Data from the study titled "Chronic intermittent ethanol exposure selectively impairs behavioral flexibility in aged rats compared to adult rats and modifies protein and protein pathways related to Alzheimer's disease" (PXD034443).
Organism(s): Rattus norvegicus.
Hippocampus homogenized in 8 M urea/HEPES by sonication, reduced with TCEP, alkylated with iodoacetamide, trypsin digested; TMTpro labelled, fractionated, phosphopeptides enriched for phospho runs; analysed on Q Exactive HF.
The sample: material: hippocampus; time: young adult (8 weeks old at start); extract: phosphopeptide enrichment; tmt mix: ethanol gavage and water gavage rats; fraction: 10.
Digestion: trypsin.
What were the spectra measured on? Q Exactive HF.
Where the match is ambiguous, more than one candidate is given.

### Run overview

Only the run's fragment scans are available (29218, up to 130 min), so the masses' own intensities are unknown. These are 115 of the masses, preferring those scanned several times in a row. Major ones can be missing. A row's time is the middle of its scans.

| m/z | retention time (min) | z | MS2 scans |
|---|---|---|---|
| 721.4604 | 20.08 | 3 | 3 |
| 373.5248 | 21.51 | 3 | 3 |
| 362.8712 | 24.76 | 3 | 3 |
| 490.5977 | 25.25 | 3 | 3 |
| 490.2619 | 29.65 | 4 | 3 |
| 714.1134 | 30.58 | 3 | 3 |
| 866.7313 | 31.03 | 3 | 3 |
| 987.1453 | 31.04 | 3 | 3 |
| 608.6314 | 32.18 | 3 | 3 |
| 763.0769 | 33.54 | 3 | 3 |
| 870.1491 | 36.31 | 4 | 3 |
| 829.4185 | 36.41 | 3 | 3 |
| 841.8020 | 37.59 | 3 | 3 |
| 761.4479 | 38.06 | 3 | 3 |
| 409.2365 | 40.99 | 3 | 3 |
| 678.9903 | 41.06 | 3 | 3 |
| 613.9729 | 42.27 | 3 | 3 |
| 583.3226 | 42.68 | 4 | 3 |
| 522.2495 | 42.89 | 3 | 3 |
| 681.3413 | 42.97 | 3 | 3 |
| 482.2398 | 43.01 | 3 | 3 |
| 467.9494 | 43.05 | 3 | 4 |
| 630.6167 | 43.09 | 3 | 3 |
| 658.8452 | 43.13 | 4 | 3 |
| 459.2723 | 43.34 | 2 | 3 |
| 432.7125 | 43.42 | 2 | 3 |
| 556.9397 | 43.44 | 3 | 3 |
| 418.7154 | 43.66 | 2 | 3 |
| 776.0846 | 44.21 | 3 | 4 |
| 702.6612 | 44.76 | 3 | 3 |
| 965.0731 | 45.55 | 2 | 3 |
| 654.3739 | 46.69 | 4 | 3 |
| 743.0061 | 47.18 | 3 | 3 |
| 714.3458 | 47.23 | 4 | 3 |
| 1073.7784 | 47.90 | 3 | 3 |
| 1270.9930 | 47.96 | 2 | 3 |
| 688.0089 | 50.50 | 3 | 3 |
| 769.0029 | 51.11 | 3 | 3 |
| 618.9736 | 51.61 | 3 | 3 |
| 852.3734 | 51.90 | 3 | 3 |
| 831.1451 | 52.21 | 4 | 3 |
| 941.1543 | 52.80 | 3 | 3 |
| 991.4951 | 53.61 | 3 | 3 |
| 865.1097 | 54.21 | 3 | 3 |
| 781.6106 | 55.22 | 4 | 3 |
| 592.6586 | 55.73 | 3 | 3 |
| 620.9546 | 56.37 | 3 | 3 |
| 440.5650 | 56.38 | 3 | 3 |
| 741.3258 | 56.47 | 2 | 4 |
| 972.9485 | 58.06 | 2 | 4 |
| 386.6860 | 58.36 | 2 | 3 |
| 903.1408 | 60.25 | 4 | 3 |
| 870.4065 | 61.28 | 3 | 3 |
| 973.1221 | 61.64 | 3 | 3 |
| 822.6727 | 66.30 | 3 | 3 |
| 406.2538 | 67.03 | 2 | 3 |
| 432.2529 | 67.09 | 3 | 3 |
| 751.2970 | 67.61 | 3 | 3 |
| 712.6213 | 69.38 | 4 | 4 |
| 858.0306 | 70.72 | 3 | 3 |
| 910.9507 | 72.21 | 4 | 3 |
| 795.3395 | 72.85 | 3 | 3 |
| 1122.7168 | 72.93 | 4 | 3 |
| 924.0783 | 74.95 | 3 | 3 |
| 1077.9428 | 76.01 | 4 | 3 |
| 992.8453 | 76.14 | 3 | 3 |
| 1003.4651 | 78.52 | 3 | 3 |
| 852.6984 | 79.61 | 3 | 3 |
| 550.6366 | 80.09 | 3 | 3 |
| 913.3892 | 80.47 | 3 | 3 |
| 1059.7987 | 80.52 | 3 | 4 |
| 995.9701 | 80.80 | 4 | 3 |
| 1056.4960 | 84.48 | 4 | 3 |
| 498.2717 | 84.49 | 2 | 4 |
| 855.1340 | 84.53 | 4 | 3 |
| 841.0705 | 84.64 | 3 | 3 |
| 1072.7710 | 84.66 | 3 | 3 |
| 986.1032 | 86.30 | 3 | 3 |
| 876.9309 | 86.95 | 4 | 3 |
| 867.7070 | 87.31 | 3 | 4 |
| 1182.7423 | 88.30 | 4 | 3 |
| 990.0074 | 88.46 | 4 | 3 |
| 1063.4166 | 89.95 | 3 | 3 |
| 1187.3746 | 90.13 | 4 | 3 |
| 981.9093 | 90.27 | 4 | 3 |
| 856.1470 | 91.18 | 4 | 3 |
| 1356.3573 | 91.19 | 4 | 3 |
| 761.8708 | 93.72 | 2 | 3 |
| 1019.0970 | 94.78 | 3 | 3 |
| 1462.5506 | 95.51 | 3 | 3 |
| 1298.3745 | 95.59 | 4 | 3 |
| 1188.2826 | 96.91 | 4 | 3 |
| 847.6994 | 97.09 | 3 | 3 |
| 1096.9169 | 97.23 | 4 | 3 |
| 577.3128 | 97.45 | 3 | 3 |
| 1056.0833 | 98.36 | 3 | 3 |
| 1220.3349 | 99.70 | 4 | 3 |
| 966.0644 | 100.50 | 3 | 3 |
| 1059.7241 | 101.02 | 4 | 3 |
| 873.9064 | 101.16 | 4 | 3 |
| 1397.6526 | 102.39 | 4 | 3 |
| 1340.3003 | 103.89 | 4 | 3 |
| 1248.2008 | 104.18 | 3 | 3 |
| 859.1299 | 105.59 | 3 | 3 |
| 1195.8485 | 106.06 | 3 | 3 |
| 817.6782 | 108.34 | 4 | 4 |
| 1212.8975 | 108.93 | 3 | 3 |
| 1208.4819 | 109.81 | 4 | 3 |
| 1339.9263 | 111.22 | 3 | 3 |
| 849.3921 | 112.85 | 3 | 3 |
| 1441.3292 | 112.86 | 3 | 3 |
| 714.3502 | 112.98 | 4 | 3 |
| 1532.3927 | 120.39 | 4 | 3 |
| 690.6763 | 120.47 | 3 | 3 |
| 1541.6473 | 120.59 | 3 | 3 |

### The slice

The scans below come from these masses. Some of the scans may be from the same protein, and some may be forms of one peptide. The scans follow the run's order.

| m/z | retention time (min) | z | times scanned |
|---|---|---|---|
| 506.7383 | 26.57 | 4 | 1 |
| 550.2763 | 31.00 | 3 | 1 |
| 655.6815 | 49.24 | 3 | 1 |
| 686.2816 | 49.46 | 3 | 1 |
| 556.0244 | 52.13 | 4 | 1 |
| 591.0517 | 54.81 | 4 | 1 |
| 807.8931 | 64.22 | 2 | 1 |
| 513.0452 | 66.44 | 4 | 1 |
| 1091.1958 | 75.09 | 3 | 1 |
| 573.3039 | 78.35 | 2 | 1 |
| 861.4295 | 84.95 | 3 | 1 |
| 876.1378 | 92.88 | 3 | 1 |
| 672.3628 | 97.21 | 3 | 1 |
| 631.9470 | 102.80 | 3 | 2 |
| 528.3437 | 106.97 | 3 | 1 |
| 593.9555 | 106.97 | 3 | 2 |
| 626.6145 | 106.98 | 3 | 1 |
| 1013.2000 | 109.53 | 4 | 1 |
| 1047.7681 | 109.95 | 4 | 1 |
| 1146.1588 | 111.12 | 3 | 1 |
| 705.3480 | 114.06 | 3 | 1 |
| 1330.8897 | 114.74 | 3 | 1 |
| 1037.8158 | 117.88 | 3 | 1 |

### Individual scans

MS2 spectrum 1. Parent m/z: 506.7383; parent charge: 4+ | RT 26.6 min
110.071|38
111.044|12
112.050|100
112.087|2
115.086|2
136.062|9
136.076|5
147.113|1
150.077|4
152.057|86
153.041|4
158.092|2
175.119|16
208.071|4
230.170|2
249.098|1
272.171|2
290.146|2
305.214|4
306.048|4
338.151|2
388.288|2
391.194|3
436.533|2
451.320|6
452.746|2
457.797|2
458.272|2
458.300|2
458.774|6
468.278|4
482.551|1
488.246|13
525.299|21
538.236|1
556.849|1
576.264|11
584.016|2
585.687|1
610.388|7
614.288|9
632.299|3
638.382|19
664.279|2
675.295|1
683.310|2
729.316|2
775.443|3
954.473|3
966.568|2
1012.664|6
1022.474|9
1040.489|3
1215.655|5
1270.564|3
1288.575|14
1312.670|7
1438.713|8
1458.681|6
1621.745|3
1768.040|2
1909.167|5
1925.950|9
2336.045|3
Suggested sequence: (tmtpro)-YGLHEHRDGS(ph)PTDR 99%
Marked peaks:
- 175.119: y1
- 290.146: y2
- 391.194: y3
- 488.246: y4
- 468.278: b1
- 525.299: b2
- 638.382: b3
- 775.443: b4
- 452.746: b5²⁺
- 1312.670: b8
- 158.092: y1-NH3
- 614.288: y6-H3PO4
- 729.316: y7-H3PO4
- 1022.474: y9-H3PO4
- 576.264: y10-H3PO4²⁺
- 1288.575: y11-H3PO4
- 1458.681: y13-H3PO4
- 1438.713: b10-H3PO4
- 610.388: a3
- 538.236: internal-EHRD
- 110.071: imm. H
- 112.087: imm. R-NH3
- 136.076: imm. Y
- 305.214: intact tag

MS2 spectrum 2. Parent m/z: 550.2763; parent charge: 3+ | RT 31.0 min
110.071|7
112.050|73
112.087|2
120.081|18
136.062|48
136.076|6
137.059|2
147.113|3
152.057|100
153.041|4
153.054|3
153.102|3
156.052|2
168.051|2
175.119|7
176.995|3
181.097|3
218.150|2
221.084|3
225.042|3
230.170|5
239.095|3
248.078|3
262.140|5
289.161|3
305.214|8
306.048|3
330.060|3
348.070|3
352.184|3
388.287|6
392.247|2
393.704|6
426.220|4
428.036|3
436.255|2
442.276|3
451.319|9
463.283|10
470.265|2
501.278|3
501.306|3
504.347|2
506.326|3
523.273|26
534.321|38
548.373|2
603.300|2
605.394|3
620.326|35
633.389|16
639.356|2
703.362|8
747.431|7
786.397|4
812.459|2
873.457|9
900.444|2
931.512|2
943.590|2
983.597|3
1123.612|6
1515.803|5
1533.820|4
Suggested sequence: (tmtpro)-SAAVNTT(ph)PPHNR 99%
Marked peaks:
- 175.119: y1
- 289.161: y2
- 426.220: y3
- 523.273: y4
- 262.140: y4²⁺
- 620.326: y5
- 392.247: b1
- 463.283: b2
- 534.321: b3
- 633.389: b4
- 747.431: b5
- 603.300: y5-NH3
- 703.362: y6-H3PO4
- 352.184: y6-H3PO4²⁺
- 931.512: b7-H3PO4
- 506.326: a3
- 605.394: a4
- 110.071: imm. H
- 112.087: imm. R-NH3
- 305.214: intact tag

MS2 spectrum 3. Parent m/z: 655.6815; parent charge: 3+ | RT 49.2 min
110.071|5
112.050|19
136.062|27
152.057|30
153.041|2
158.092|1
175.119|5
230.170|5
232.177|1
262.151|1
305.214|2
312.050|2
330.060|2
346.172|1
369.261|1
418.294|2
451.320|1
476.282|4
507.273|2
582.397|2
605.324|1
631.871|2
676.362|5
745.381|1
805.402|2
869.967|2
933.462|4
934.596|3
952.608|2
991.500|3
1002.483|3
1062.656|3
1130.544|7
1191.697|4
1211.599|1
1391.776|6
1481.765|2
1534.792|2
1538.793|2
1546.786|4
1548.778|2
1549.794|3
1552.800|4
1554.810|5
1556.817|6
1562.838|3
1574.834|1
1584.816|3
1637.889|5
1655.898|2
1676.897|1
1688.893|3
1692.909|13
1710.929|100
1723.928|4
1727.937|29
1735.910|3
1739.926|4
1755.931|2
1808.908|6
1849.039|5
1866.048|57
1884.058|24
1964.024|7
Suggested sequence: (tmtpro)-K(tmtpro)GAS(ph)QEAEITSR 99%
Marked peaks:
- 175.119: y1
- 262.151: y2
- 476.282: y4
- 605.324: y5
- 676.362: y6
- 805.402: y7
- 933.462: y8
- 369.261: b1²⁺
- 745.381: b8²⁺
- 158.092: y1-NH3
- 346.172: y3-NH3
- 1002.483: y9-H3PO4
- 1130.544: y11-H3PO4
- 934.596: b4-H3PO4
- 1062.656: b5-H3PO4
- 1191.697: b6-H3PO4
- 631.871: b7-H3PO4²⁺
- 1391.776: b8-H3PO4
- 1584.816: b9-H2O
- 305.214: intact tag

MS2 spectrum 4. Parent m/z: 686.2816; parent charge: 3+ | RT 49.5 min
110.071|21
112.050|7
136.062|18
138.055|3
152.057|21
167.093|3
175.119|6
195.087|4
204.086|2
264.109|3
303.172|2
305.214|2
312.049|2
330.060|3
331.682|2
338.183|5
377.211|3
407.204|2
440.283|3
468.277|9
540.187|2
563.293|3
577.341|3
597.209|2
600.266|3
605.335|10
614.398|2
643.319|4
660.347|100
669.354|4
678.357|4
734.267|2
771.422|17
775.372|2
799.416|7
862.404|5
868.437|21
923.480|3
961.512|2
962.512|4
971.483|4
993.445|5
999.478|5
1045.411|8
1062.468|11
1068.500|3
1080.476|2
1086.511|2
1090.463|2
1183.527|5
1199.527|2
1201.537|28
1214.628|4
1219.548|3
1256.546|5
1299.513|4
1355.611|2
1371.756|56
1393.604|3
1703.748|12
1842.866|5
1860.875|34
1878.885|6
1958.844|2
Suggested sequence: (tmtpro)-YHGHS(ph)MSDPGVS(ph)YR 99%
Marked peaks:
- 175.119: y1
- 338.183: y2
- 468.277: b1
- 605.335: b2
- 303.172: b2²⁺
- 331.682: b3²⁺
- 799.416: b4
- 1299.513: b8
- 407.204: y3-H3PO4
- 563.293: y5-H3PO4
- 660.347: y6-H3PO4
- 775.372: y7-H3PO4
- 862.404: y8-H3PO4
- 993.445: y9-H3PO4
- 868.437: b5-H3PO4
- 999.478: b6-H3PO4
- 1086.511: b7-H3PO4
- 1201.537: b8-H3PO4
- 1355.611: b10-H3PO4
- 440.283: a1
- 577.341: a2
- 771.422: a4
- 167.093: internal-HG-CO
- 195.087: internal-HG
- 110.071: imm. H
- 305.214: intact tag

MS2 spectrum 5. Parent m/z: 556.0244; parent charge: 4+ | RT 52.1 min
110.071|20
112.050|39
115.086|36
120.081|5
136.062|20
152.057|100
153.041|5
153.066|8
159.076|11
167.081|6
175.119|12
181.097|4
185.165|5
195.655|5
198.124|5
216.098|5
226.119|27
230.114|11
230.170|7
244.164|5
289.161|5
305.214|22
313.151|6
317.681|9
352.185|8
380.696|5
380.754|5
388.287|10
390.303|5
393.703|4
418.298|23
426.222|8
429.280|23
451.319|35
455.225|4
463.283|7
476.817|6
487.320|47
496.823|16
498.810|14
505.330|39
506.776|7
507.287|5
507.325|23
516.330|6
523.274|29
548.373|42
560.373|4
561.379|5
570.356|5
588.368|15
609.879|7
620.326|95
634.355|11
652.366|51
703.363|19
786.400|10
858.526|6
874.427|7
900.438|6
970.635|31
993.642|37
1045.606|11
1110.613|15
Against scan 2, the neutral mass is about 572.26 Da heavier. The peaks in common include that scan's y1, y2, y3, y4 and y5.
Suggested sequence: (tmtpro)-LSM(ox)PQSAAVNTT(ph)PPHNR 98%
Marked peaks:
- 175.119: y1
- 289.161: y2
- 426.222: y3
- 523.274: y4
- 620.326: y5
- 418.298: b1
- 505.330: b2
- 652.366: b3
- 703.363: y6-H3PO4
- 352.185: y6-H3PO4²⁺
- 487.320: b2-H2O
- 588.368: b3-CH4SO
- 634.355: b3-H2O
- 390.303: a1
- 230.114: internal-SAA
- 313.151: internal-PQS
- 455.225: internal-PQSAA
- 110.071: imm. H
- 305.214: intact tag

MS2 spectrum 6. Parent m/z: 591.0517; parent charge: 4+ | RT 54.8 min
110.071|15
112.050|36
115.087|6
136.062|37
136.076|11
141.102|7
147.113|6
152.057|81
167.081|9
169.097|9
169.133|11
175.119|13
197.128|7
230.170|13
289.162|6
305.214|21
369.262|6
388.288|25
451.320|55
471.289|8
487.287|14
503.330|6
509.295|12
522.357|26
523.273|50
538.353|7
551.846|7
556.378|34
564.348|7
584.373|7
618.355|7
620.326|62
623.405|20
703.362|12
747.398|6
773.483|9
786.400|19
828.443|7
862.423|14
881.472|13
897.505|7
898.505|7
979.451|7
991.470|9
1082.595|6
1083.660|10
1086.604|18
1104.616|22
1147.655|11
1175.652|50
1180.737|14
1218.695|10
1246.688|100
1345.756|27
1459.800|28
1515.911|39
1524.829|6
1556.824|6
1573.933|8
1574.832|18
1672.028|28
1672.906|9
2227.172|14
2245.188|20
Compared with scan 2, this peptide measures about 712.37 Da heavier. Recurring here: scan 2's y1, y2, y4 and y5. Shifted by that mass: scan 2's b1 to 1104.616 (b7 here), b2 to 1175.652 (b8 here), b3 to 1246.688 (b9 here), b4 to 1345.756 (b10 here), b5 to 1459.800 (b11 here).
Suggested sequence: (tmtpro)-RLSMPQSAAVNTT(ph)PPHNR 98%
Marked peaks:
- 175.119: y1
- 289.162: y2
- 523.273: y4
- 620.326: y5
- 509.295: b6²⁺
- 1104.616: b7
- 1175.652: b8
- 1246.688: b9
- 1345.756: b10
- 1459.800: b11
- 703.362: y6-H3PO4
- 1086.604: b7-H2O
- 862.423: b13-H2O²⁺
- 1147.655: a8
- 1218.695: a9
- 110.071: imm. H
- 305.214: intact tag

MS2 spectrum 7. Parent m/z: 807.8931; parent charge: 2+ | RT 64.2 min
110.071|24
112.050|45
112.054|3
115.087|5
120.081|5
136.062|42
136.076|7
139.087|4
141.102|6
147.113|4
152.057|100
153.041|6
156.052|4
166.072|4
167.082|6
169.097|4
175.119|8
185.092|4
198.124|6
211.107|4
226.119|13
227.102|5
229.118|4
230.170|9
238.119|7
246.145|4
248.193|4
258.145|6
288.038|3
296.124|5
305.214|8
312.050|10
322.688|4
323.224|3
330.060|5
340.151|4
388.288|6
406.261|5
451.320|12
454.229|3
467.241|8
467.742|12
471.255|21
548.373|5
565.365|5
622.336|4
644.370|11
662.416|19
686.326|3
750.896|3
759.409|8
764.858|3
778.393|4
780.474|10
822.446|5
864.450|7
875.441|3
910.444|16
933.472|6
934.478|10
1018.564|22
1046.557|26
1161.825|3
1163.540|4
Suggested sequence: not identified

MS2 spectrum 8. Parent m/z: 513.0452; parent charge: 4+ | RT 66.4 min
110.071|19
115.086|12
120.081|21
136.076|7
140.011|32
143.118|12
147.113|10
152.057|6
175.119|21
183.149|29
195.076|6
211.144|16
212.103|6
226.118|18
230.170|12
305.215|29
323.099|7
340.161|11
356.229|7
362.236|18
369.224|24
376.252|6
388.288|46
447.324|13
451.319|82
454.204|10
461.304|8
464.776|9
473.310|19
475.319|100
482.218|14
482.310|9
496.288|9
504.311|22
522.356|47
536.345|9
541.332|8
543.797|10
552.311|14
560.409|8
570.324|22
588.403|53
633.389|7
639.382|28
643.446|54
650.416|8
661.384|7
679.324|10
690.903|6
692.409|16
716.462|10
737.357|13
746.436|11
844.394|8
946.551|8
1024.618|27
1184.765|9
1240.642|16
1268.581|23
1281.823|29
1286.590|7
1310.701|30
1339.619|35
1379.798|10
Suggested sequence: (tmtpro)-GLLQTEPQNNQAK(tmtpro) 99%
Marked peaks:
- 451.319: y1
- 522.356: y2
- 650.416: y3
- 552.311: y7²⁺
- 362.236: b1
- 475.319: b2
- 588.403: b3
- 716.462: b4
- 946.551: b6
- 633.389: y3-NH3
- 543.797: y7-NH3²⁺
- 447.324: a2
- 560.409: a3
- 340.161: internal-PQN
- 454.204: internal-PQNN
- 305.215: intact tag

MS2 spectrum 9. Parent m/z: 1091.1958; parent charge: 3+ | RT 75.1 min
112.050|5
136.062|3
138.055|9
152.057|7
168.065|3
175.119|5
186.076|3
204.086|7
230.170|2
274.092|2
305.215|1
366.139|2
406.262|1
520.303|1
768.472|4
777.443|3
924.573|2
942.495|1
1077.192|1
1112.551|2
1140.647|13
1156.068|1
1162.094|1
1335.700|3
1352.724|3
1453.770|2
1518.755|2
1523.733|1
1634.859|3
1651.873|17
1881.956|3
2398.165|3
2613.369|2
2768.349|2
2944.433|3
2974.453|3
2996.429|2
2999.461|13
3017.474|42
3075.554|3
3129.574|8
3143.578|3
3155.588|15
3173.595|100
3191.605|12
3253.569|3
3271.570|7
Suggested sequence: (tmtpro)-TNSGIS(ph)SASGGSTEPTTPDSERPAQALLR 40%; alternatively (tmtpro)-TNSGISS(ph)ASGGSTEPTTPDSERPAQALLR 25%; alternatively (tmtpro)-TNSGISSAS(ph)GGSTEPTTPDSERPAQALLR 10%; alternatively (tmtpro)-TNSGISSASGGS(ph)TEPTTPDSERPAQALLR 10%
The doubt is over which residue is modified.
Marked peaks for the first candidate:
- 175.119: y1
- 768.472: y7
- 924.573: y8
- 1140.647: y10
- 1352.724: y12
- 1453.770: y13
- 1651.873: y15
- 1881.956: y17
- 406.262: b1
- 520.303: b2
- 777.443: b5
- 1335.700: y12-NH3
- 1634.859: y15-NH3
- 1112.551: y22-NH3²⁺
- 1156.068: y23-NH3²⁺
- 2768.349: y28-H3PO4
- 2999.461: b28-H3PO4
- 3271.570: p
- 305.215: intact tag

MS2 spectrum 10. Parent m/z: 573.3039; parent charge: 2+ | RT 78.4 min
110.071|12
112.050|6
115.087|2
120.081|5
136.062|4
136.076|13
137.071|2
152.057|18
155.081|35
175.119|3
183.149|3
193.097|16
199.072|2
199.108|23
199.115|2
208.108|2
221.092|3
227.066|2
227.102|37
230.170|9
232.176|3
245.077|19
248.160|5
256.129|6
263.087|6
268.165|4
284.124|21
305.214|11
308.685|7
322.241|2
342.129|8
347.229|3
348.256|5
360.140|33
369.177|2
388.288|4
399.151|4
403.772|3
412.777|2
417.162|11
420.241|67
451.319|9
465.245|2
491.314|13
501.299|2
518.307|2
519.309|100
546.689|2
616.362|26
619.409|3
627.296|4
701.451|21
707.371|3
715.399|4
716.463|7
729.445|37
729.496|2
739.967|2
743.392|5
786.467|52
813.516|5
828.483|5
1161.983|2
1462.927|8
Suggested sequence: (tmtpro)-DVPLGPED 99%
Marked peaks:
- 263.087: y2
- 360.140: y3
- 417.162: y4
- 627.296: y6
- 420.241: b1
- 519.309: b2
- 616.362: b3
- 729.445: b4
- 786.467: b5
- 245.077: y2-H2O
- 342.129: y3-H2O
- 399.151: y4-H2O
- 501.299: b2-H2O
- 491.314: a2
- 701.451: a4
- 155.081: internal-GP
- 199.108: internal-PE-CO
- 227.102: internal-PE
- 268.165: internal-PLG
- 284.124: internal-GPE
- 305.214: intact tag

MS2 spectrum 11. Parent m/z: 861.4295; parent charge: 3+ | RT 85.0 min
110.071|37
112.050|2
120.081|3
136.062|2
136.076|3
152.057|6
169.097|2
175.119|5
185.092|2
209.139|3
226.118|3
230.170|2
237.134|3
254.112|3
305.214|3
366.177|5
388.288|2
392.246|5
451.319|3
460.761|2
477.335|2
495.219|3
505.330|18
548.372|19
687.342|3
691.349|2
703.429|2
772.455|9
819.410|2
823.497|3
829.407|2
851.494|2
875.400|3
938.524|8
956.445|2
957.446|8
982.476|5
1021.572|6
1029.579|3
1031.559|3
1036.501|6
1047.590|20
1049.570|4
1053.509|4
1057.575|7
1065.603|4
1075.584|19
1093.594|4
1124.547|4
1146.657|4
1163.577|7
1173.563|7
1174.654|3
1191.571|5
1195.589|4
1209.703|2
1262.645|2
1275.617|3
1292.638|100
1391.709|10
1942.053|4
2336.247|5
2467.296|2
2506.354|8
Suggested sequence: (tmtpro)-SIPTS(ph)PSHVPAAAYQGFSPQR 98%
Marked peaks:
- 175.119: y1
- 691.349: y6
- 819.410: y7
- 982.476: y8
- 1053.509: y9
- 1124.547: y10
- 1195.589: y11
- 1292.638: y12
- 1391.709: y13
- 392.246: b1
- 505.330: b2
- 703.429: b4
- 1191.571: b8
- 1275.617: y12-NH3
- 772.455: b5-H3PO4
- 1036.501: b7-H2O
- 1093.594: b8-H3PO4
- 1173.563: b8-H2O
- 477.335: a2
- 1163.577: a8
- 169.097: internal-PA
- 185.092: internal-PS
- 209.139: internal-HV-CO
- 226.118: internal-PQ
- 237.134: internal-HV
- 110.071: imm. H
- 120.081: imm. F
- 136.076: imm. Y
- 305.214: intact tag

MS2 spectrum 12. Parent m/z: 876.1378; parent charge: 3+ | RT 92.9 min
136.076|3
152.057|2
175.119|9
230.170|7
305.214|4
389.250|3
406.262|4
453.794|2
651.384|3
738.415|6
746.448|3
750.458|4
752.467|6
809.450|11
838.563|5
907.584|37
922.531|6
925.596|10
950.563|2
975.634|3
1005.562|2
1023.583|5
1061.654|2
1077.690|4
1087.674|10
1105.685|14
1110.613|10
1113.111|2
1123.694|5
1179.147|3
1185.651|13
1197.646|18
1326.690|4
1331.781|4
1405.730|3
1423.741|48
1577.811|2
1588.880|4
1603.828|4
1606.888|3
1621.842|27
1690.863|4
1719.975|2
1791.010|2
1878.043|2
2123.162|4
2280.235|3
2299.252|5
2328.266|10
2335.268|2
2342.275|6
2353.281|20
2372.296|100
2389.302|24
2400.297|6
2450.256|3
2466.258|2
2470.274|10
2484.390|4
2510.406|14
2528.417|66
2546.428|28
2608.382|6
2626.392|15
Suggested sequence: (tmtpro)-TK(tmtpro)S(ph)PTPESSTIASYVTLR 95%
Marked peaks:
- 175.119: y1
- 389.250: y3
- 651.384: y5
- 738.415: y6
- 809.450: y7
- 922.531: y8
- 1023.583: y9
- 1110.613: y10
- 1197.646: y11
- 1326.690: y12
- 1423.741: y13
- 1621.842: y15
- 406.262: b1
- 838.563: b2
- 1005.562: b3
- 1603.828: b9
- 1405.730: y13-H2O
- 1690.863: y16-H3PO4
- 2123.162: y17-H3PO4
- 907.584: b3-H3PO4
- 1105.685: b5-H3PO4
- 1185.651: b5-H2O
- 1331.781: b7-H3PO4
- 1606.888: b10-H3PO4
- 1719.975: b11-H3PO4
- 1791.010: b12-H3PO4
- 1878.043: b13-H3PO4
- 2626.392: p
- 136.076: imm. Y
- 305.214: intact tag

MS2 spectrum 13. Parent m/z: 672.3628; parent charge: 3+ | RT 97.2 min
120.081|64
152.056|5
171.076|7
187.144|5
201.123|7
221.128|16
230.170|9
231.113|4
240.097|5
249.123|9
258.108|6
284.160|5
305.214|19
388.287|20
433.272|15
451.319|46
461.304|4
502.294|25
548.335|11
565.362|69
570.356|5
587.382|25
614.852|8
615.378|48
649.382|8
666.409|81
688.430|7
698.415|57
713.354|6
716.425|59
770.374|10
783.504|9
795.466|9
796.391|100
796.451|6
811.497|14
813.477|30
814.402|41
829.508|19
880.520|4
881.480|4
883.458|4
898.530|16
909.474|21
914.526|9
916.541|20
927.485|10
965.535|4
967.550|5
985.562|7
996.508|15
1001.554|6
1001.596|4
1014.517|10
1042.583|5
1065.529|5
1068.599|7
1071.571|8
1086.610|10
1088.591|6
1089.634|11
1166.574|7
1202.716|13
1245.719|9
Suggested sequence: (tmtpro)-QS(ph)LTLSSTFTNK(tmtpro) 99%
Marked peaks:
- 451.319: y1
- 565.362: y2
- 666.409: y3
- 813.477: y4
- 914.526: y5
- 1001.554: y6
- 1088.591: y7
- 433.272: b1
- 713.354: b3
- 814.402: b4
- 927.485: b5
- 1014.517: b6
- 548.335: y2-NH3
- 649.382: y3-NH3
- 795.466: y4-H2O
- 796.451: y4-NH3
- 1071.571: y7-NH3
- 502.294: b2-H3PO4
- 615.378: b3-H3PO4
- 716.425: b4-H3PO4
- 796.391: b4-H2O
- 829.508: b5-H3PO4
- 909.474: b5-H2O
- 916.541: b6-H3PO4
- 996.508: b6-H2O
- 201.123: internal-LS
- 221.128: internal-TF-CO
- 231.113: internal-TF-H2O
- 249.123: internal-TF
- 120.081: imm. F
- 305.214: intact tag

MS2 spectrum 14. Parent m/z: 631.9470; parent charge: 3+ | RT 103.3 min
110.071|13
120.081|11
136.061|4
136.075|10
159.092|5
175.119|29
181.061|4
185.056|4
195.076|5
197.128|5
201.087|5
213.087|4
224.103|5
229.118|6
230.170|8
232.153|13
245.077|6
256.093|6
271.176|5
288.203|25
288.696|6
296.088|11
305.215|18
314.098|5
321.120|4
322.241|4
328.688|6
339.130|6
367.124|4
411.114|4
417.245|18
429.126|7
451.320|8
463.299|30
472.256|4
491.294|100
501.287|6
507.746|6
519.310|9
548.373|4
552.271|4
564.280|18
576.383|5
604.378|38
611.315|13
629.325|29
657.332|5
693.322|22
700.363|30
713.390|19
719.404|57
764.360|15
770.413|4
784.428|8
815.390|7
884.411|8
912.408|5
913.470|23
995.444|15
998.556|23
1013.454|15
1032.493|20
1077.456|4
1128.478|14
Suggested sequence: (tmtpro)-WLDES(ph)DAEM(ox)ELR 99%
Marked peaks:
- 175.119: y1
- 288.203: y2
- 417.245: y3
- 564.280: y4
- 693.322: y5
- 764.360: y6
- 491.294: b1
- 604.378: b2
- 719.404: b3
- 271.176: y2-NH3
- 629.325: y5-CH4SO
- 700.363: y6-CH4SO
- 815.390: y7-CH4SO
- 1077.456: y9-H3PO4
- 1032.493: b6-H3PO4
- 463.299: a1
- 576.383: a2
- 201.087: internal-AE
- 229.118: internal-LD
- 245.077: internal-DE
- 159.092: imm. W
- 305.215: intact tag

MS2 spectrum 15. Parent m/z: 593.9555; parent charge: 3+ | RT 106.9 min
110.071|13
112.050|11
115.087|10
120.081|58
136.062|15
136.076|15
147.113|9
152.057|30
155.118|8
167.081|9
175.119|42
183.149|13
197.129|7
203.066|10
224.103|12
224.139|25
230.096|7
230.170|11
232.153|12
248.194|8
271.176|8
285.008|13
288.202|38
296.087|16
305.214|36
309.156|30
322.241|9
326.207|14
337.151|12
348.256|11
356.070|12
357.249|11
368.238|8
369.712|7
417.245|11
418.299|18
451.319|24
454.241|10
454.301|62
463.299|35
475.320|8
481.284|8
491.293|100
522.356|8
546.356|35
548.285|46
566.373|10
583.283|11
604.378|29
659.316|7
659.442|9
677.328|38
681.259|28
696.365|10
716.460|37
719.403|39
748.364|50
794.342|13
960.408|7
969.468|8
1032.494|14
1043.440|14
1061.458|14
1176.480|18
Compared with scan 14, the neutral mass is about 113.97 Da lighter. Recurring here: that scan's b1, b2, b3, y1, y2 and y3.
Suggested sequence: (tmtpro)-WLDES(-h2o)DAEMELR 70%; alternatively (tmtpro)-WLDE(-h2o)SDAEMELR 10%; alternatively (tmtpro)-WLDESD(-h2o)AEMELR 5%
The doubt is over which residue is modified.
Marked peaks for the first candidate:
- 175.119: y1
- 288.202: y2
- 417.245: y3
- 548.285: y4
- 677.328: y5
- 748.364: y6
- 1061.458: y9
- 1176.480: y10
- 491.293: b1
- 604.378: b2
- 719.403: b3
- 1032.494: b6
- 271.176: y2-NH3
- 659.316: y5-H2O
- 1043.440: y9-H2O
- 463.299: a1
- 305.214: intact tag

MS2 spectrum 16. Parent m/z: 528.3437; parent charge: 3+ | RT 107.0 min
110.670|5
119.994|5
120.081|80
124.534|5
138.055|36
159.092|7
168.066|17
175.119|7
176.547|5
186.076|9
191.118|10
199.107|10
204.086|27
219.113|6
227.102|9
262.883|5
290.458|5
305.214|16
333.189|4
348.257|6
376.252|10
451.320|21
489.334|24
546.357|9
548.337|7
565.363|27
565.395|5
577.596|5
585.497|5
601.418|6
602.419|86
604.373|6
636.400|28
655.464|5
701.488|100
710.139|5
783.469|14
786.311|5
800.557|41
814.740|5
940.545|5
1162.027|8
Suggested sequence: (tmtpro)-AILVVFANK(tmtpro) 99%
Marked peaks:
- 451.320: y1
- 565.363: y2
- 636.400: y3
- 783.469: y4
- 376.252: b1
- 489.334: b2
- 602.419: b3
- 701.488: b4
- 800.557: b5
- 548.337: y2-NH3
- 348.257: a1
- 191.118: internal-FA-CO
- 219.113: internal-FA
- 120.081: imm. F
- 305.214: intact tag

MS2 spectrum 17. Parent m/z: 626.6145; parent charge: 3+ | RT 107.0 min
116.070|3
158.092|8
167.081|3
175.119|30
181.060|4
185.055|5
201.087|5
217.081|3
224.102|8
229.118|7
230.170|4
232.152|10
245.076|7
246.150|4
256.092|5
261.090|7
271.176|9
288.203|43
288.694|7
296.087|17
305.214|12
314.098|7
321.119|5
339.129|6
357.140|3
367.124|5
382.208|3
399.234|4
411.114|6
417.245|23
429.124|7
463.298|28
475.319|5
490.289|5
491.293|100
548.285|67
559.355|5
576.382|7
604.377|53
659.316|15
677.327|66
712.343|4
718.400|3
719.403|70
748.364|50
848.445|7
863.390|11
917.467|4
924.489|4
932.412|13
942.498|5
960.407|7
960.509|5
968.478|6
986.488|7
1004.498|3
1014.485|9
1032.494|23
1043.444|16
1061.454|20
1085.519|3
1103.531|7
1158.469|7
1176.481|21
Compared with scan 14, this peptide measures about 16.00 Da lighter. Recurring here: that scan's b1, b2, b3, y1, y2 and y3. Moved by the same mass: that scan's y4 to 548.285, y5 to 677.327, y6 to 748.364.
Suggested sequence: (tmtpro)-WLDES(ph)DAEMELR 99%
Marked peaks:
- 175.119: y1
- 288.203: y2
- 417.245: y3
- 548.285: y4
- 677.327: y5
- 748.364: y6
- 863.390: y7
- 491.293: b1
- 604.377: b2
- 719.403: b3
- 848.445: b4
- 158.092: y1-NH3
- 271.176: y2-NH3
- 399.234: y3-H2O
- 659.316: y5-H2O
- 932.412: y8-H3PO4
- 1061.454: y9-H3PO4
- 1176.481: y10-H3PO4
- 917.467: b5-H3PO4
- 1032.494: b6-H3PO4
- 1103.531: b7-H3PO4
- 463.298: a1
- 576.382: a2
- 201.087: internal-AE
- 217.081: internal-DE-CO
- 229.118: internal-LD
- 245.076: internal-DE
- 261.090: internal-EM
- 305.214: intact tag

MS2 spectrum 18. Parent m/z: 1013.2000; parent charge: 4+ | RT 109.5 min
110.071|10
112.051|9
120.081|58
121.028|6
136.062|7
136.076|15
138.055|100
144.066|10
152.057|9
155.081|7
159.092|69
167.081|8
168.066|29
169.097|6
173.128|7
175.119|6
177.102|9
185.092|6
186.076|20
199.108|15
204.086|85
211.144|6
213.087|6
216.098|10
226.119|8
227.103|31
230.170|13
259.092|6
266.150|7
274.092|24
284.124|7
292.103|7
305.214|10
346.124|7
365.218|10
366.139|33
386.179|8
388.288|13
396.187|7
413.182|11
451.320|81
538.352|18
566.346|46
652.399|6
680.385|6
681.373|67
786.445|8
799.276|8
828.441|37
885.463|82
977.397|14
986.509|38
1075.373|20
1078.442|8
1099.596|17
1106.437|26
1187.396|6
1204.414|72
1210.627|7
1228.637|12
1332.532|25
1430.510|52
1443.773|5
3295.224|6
Suggested sequence: unassigned

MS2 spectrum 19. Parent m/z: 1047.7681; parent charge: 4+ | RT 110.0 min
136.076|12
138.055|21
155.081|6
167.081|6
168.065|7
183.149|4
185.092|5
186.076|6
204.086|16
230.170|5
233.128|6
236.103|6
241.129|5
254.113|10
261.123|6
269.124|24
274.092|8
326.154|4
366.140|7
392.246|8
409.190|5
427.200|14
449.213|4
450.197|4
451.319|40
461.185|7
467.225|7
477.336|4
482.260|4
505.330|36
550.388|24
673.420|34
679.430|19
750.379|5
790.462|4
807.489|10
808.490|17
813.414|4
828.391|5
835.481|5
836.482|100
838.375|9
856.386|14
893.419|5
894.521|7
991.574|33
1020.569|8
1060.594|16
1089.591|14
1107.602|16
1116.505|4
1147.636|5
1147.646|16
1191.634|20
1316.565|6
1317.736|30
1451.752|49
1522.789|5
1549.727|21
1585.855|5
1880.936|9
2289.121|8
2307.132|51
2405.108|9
Suggested sequence: (tmtpro)-SIPAYPSSPLPGNPTPPMTPSSSAPYMS(ph)PSQEVK(tmtpro) 99%
Marked peaks:
- 451.319: y1
- 550.388: y2
- 679.430: y3
- 807.489: y4
- 894.521: y5
- 991.574: y6
- 1549.727: y10
- 2405.108: y19
- 392.246: b1
- 505.330: b2
- 673.420: b4
- 836.482: b5
- 1020.569: b7
- 1107.602: b8
- 1317.736: b10
- 1585.855: b13
- 790.462: y4-NH3
- 1060.594: y7-H3PO4
- 1191.634: y8-H3PO4
- 1451.752: y10-H3PO4
- 1522.789: y11-H3PO4
- 1880.936: y15-H3PO4
- 2307.132: y19-H3PO4
- 1089.591: b8-H2O
- 477.336: a2
- 808.490: a5
- 155.081: internal-PG
- 167.081: internal-PS-H2O
- 185.092: internal-PS
- 233.128: internal-YP-CO
- 261.123: internal-YP
- 269.124: internal-PGN
- 326.154: internal-PPM
- 427.200: internal-TPPM
- 467.225: internal-PGNPT
- 482.260: internal-PSSPL
- 136.076: imm. Y

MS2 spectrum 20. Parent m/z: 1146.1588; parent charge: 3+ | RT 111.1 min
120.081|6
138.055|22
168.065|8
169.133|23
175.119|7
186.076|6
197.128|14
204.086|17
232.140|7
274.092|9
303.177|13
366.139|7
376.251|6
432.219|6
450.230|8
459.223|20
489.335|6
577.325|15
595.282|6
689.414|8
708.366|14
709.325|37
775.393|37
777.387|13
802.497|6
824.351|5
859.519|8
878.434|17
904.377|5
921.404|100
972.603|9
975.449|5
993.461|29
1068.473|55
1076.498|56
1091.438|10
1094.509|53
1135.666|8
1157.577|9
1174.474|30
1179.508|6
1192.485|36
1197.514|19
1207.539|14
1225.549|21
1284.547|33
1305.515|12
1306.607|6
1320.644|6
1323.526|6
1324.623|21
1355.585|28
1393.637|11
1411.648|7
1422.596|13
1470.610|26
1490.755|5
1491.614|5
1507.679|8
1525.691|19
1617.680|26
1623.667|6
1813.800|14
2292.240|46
Suggested sequence: (tmtpro)-GSQMS(ph)TDTMVSNPVFDASEFPDNYEAGR 85%; alternatively (tmtpro)-GSQMST(ph)DTMVSNPVFDASEFPDNYEAGR 10%
The doubt is over which residue is modified.
Marked peaks for the first candidate:
- 175.119: y1
- 232.140: y2
- 303.177: y3
- 432.219: y4
- 595.282: y5
- 709.325: y6
- 824.351: y7
- 921.404: y8
- 1068.473: y9
- 1197.514: y10
- 1284.547: y11
- 1355.585: y12
- 1470.610: y13
- 1617.680: y14
- 1813.800: y16
- 577.325: b3
- 708.366: b4
- 1091.438: b7
- 1192.485: b8
- 1323.526: b9
- 1422.596: b10
- 1623.667: b12
- 904.377: y8-NH3
- 1179.508: y10-H2O
- 777.387: b5-H3PO4
- 878.434: b6-H3PO4
- 993.461: b7-H3PO4
- 1094.509: b8-H3PO4
- 1174.474: b8-H2O
- 1225.549: b9-H3PO4
- 1305.515: b9-H2O
- 1324.623: b10-H3PO4
- 1411.648: b11-H3PO4
- 1491.614: b11-H2O
- 1525.691: b12-H3PO4
- 169.133: internal-PV-CO
- 197.128: internal-PV
- 459.223: internal-PVFD
- 120.081: imm. F

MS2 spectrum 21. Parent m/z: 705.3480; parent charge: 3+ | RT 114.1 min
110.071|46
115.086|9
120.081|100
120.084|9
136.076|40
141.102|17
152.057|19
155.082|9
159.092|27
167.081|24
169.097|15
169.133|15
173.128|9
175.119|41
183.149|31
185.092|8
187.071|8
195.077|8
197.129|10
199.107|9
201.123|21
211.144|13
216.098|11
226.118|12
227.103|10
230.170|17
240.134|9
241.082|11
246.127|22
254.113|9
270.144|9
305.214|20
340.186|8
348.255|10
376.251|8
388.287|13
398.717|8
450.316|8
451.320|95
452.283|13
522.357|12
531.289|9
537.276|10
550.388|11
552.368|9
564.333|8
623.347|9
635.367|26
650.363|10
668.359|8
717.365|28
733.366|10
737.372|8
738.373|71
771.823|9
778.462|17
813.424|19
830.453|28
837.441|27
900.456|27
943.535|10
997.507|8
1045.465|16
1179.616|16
Suggested sequence: (tmtpro)-FNGDVLS(ph)PSYIQSFR 99%
Marked peaks:
- 175.119: y1
- 537.276: y4
- 650.363: y5
- 813.424: y6
- 900.456: y7
- 997.507: y8
- 452.283: b1
- 623.347: b3
- 738.373: b4
- 837.441: b5
- 1179.616: y10-H3PO4
- 120.081: imm. F
- 136.076: imm. Y
- 305.214: intact tag

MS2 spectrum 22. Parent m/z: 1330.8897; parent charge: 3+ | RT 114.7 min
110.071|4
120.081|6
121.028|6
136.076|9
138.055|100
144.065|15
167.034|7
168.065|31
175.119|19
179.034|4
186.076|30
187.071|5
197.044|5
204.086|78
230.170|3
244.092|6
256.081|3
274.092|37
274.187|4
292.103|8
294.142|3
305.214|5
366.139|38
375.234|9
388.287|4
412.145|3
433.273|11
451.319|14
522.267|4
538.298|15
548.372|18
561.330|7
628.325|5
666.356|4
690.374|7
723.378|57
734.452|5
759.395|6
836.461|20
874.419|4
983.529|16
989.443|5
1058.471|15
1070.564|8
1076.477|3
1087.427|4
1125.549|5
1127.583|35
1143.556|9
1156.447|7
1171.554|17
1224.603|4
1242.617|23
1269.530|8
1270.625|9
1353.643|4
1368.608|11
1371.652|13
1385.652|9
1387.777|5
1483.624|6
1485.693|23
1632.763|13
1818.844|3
Suggested sequence: (tmtpro)-QQES(ph)DDS(ph)LVDYGEGGEGQFNEDGSFIGQYTVR 98%
Marked peaks:
- 175.119: y1
- 274.187: y2
- 375.234: y3
- 538.298: y4
- 666.356: y5
- 723.378: y6
- 836.461: y7
- 983.529: y8
- 1070.564: y9
- 1127.583: y10
- 1242.617: y11
- 1371.652: y12
- 1485.693: y13
- 1632.763: y14
- 433.273: b1
- 561.330: b2
- 690.374: b3
- 1087.427: b6
- 1224.603: y11-H2O
- 1353.643: y12-H2O
- 759.395: b4-H3PO4
- 874.419: b5-H3PO4
- 989.443: b6-H3PO4
- 1156.447: b7-H3PO4
- 1269.530: b8-H3PO4
- 1368.608: b9-H3PO4
- 1483.624: b10-H3PO4
- 187.071: internal-GE
- 244.092: internal-NE
- 120.081: imm. F
- 136.076: imm. Y
- 305.214: intact tag

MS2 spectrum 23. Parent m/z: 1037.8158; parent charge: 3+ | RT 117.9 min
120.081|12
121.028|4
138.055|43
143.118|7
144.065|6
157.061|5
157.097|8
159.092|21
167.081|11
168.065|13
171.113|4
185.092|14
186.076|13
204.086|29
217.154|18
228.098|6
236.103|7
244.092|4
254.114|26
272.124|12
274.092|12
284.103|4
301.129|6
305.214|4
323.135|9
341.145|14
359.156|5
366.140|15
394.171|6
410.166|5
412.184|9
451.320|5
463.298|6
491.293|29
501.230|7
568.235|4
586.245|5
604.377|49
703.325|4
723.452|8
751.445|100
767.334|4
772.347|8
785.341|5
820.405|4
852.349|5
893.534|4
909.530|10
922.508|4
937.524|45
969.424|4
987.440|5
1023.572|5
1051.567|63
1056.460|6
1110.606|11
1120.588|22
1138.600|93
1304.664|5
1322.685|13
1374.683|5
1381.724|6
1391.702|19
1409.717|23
Suggested sequence: (tmtpro)-WLFWNSPSSPSSSAAGSAS(ph)PSSSSSAVV 55%; alternatively (tmtpro)-WLFWNSPSSPSSSAAGS(ph)ASPSSSSSAVV 10%; alternatively (tmtpro)-WLFWNSPSSPSSS(ph)AAGSASPSSSSSAVV 5%; alternatively (tmtpro)-WLFWNSPSSPSS(ph)SAAGSASPSSSSSAVV 5%
The doubt is over which residue is modified.
Marked peaks for the first candidate:
- 217.154: y2
- 820.405: y9
- 491.293: b1
- 604.377: b2
- 751.445: b3
- 937.524: b4
- 1051.567: b5
- 1138.600: b6
- 1322.685: b8
- 1409.717: b9
- 1120.588: b6-H2O
- 1304.664: b8-H2O
- 1391.702: b9-H2O
- 463.298: a1
- 723.452: a3
- 909.530: a4
- 1023.572: a5
- 1110.606: a6
- 1381.724: a9
- 143.118: internal-AV-CO
- 157.097: internal-SP-CO
- 167.081: internal-SP-H2O
- 171.113: internal-AV
- 185.092: internal-SP
- 254.114: internal-SPS-H2O
- 272.124: internal-SPS
- 301.129: internal-WN
- 359.156: internal-SPSS
- 501.230: internal-PSSSAA
- 120.081: imm. F
- 159.092: imm. W
- 305.214: intact tag

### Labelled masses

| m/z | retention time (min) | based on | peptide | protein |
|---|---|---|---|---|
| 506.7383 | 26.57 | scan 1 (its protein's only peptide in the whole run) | (tmtpro)-YGLHEHRDGS(ph)PTDR | Rell2 (rests on one peptide) |
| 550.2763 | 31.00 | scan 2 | (tmtpro)-SAAVNTT(ph)PPHNR | Ralgapb |
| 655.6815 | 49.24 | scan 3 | (tmtpro)-K(tmtpro)GAS(ph)QEAEITSR | Mpdz |
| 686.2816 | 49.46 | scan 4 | (tmtpro)-YHGHS(ph)MSDPGVS(ph)YR | Pdha1 |
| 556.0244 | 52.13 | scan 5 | (tmtpro)-LSM(ox)PQSAAVNTT(ph)PPHNR | Ralgapb |
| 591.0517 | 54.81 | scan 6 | (tmtpro)-RLSMPQSAAVNTT(ph)PPHNR | Ralgapb |
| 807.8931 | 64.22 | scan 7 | unlabelled | - |
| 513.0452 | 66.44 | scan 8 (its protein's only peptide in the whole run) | (tmtpro)-GLLQTEPQNNQAK(tmtpro) | Fis1 (rests on one peptide) |
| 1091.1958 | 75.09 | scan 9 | (tmtpro)-TNSGIS(ph)SASGGSTEPTTPDSERPAQALLR (site uncertain) | Ralgapb |
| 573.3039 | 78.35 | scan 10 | (tmtpro)-DVPLGPED | Nfasc |
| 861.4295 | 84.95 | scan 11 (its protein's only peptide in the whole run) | (tmtpro)-SIPTS(ph)PSHVPAAAYQGFSPQR | Plekha5 (rests on one peptide) |
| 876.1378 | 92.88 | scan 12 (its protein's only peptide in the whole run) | (tmtpro)-TK(tmtpro)S(ph)PTPESSTIASYVTLR | Plekha5 (rests on one peptide) |
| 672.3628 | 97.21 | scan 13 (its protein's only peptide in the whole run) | (tmtpro)-QS(ph)LTLSSTFTNK(tmtpro) | Slc5a7 (rests on one peptide) |
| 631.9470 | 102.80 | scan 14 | (tmtpro)-WLDES(ph)DAEM(ox)ELR | Hacd3 |
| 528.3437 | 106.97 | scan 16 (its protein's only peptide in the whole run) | (tmtpro)-AILVVFANK(tmtpro) | Arl1 (rests on one peptide) |
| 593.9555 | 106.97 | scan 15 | (tmtpro)-WLDES(-h2o)DAEMELR (site uncertain) | Hacd3 |
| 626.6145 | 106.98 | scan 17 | (tmtpro)-WLDES(ph)DAEMELR | Hacd3 |
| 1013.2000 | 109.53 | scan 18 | unlabelled | - |
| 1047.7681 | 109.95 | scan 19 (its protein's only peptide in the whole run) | (tmtpro)-SIPAYPSSPLPGNPTPPMTPSSSAPYMS(ph)PSQEVK(tmtpro) | Zmiz2 (rests on one peptide) |
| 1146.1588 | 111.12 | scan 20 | (tmtpro)-GSQMS(ph)TDTMVSNPVFDASEFPDNYEAGR (site uncertain) | Ralgapb |
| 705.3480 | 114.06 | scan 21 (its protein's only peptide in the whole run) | (tmtpro)-FNGDVLS(ph)PSYIQSFR | Tmem198 (rests on one peptide) |
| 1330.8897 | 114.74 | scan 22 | (tmtpro)-QQES(ph)DDS(ph)LVDYGEGGEGQFNEDGSFIGQYTVR | Nfasc |
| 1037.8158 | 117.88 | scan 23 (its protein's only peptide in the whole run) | (tmtpro)-WLFWNSPSSPSSSAAGSAS(ph)PSSSSSAVV (uncertain) | Rhobtb2, if the peptide is right (rests on one peptide) |

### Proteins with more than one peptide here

- Scans 2, 5, 6, 9 and 20: 5 peptides of Ral GTPase-activating protein subunit beta (Ralgapb, P86410). These scans cover residues 367-384, 498-525 and 708-736 of its 1484 residues.
- Scans 10 and 22: 2 peptides of Neurofascin (Nfasc, P97685). These scans cover residues 1146-1153 and 1184-1215 of its 1240 residues.
- Scans 11 and 12: 2 peptides of Pleckstrin homology domain containing A5 (Plekha5, E9PTG5). These scans cover residues 546-566 and 1018-1035 of its 1281 residues.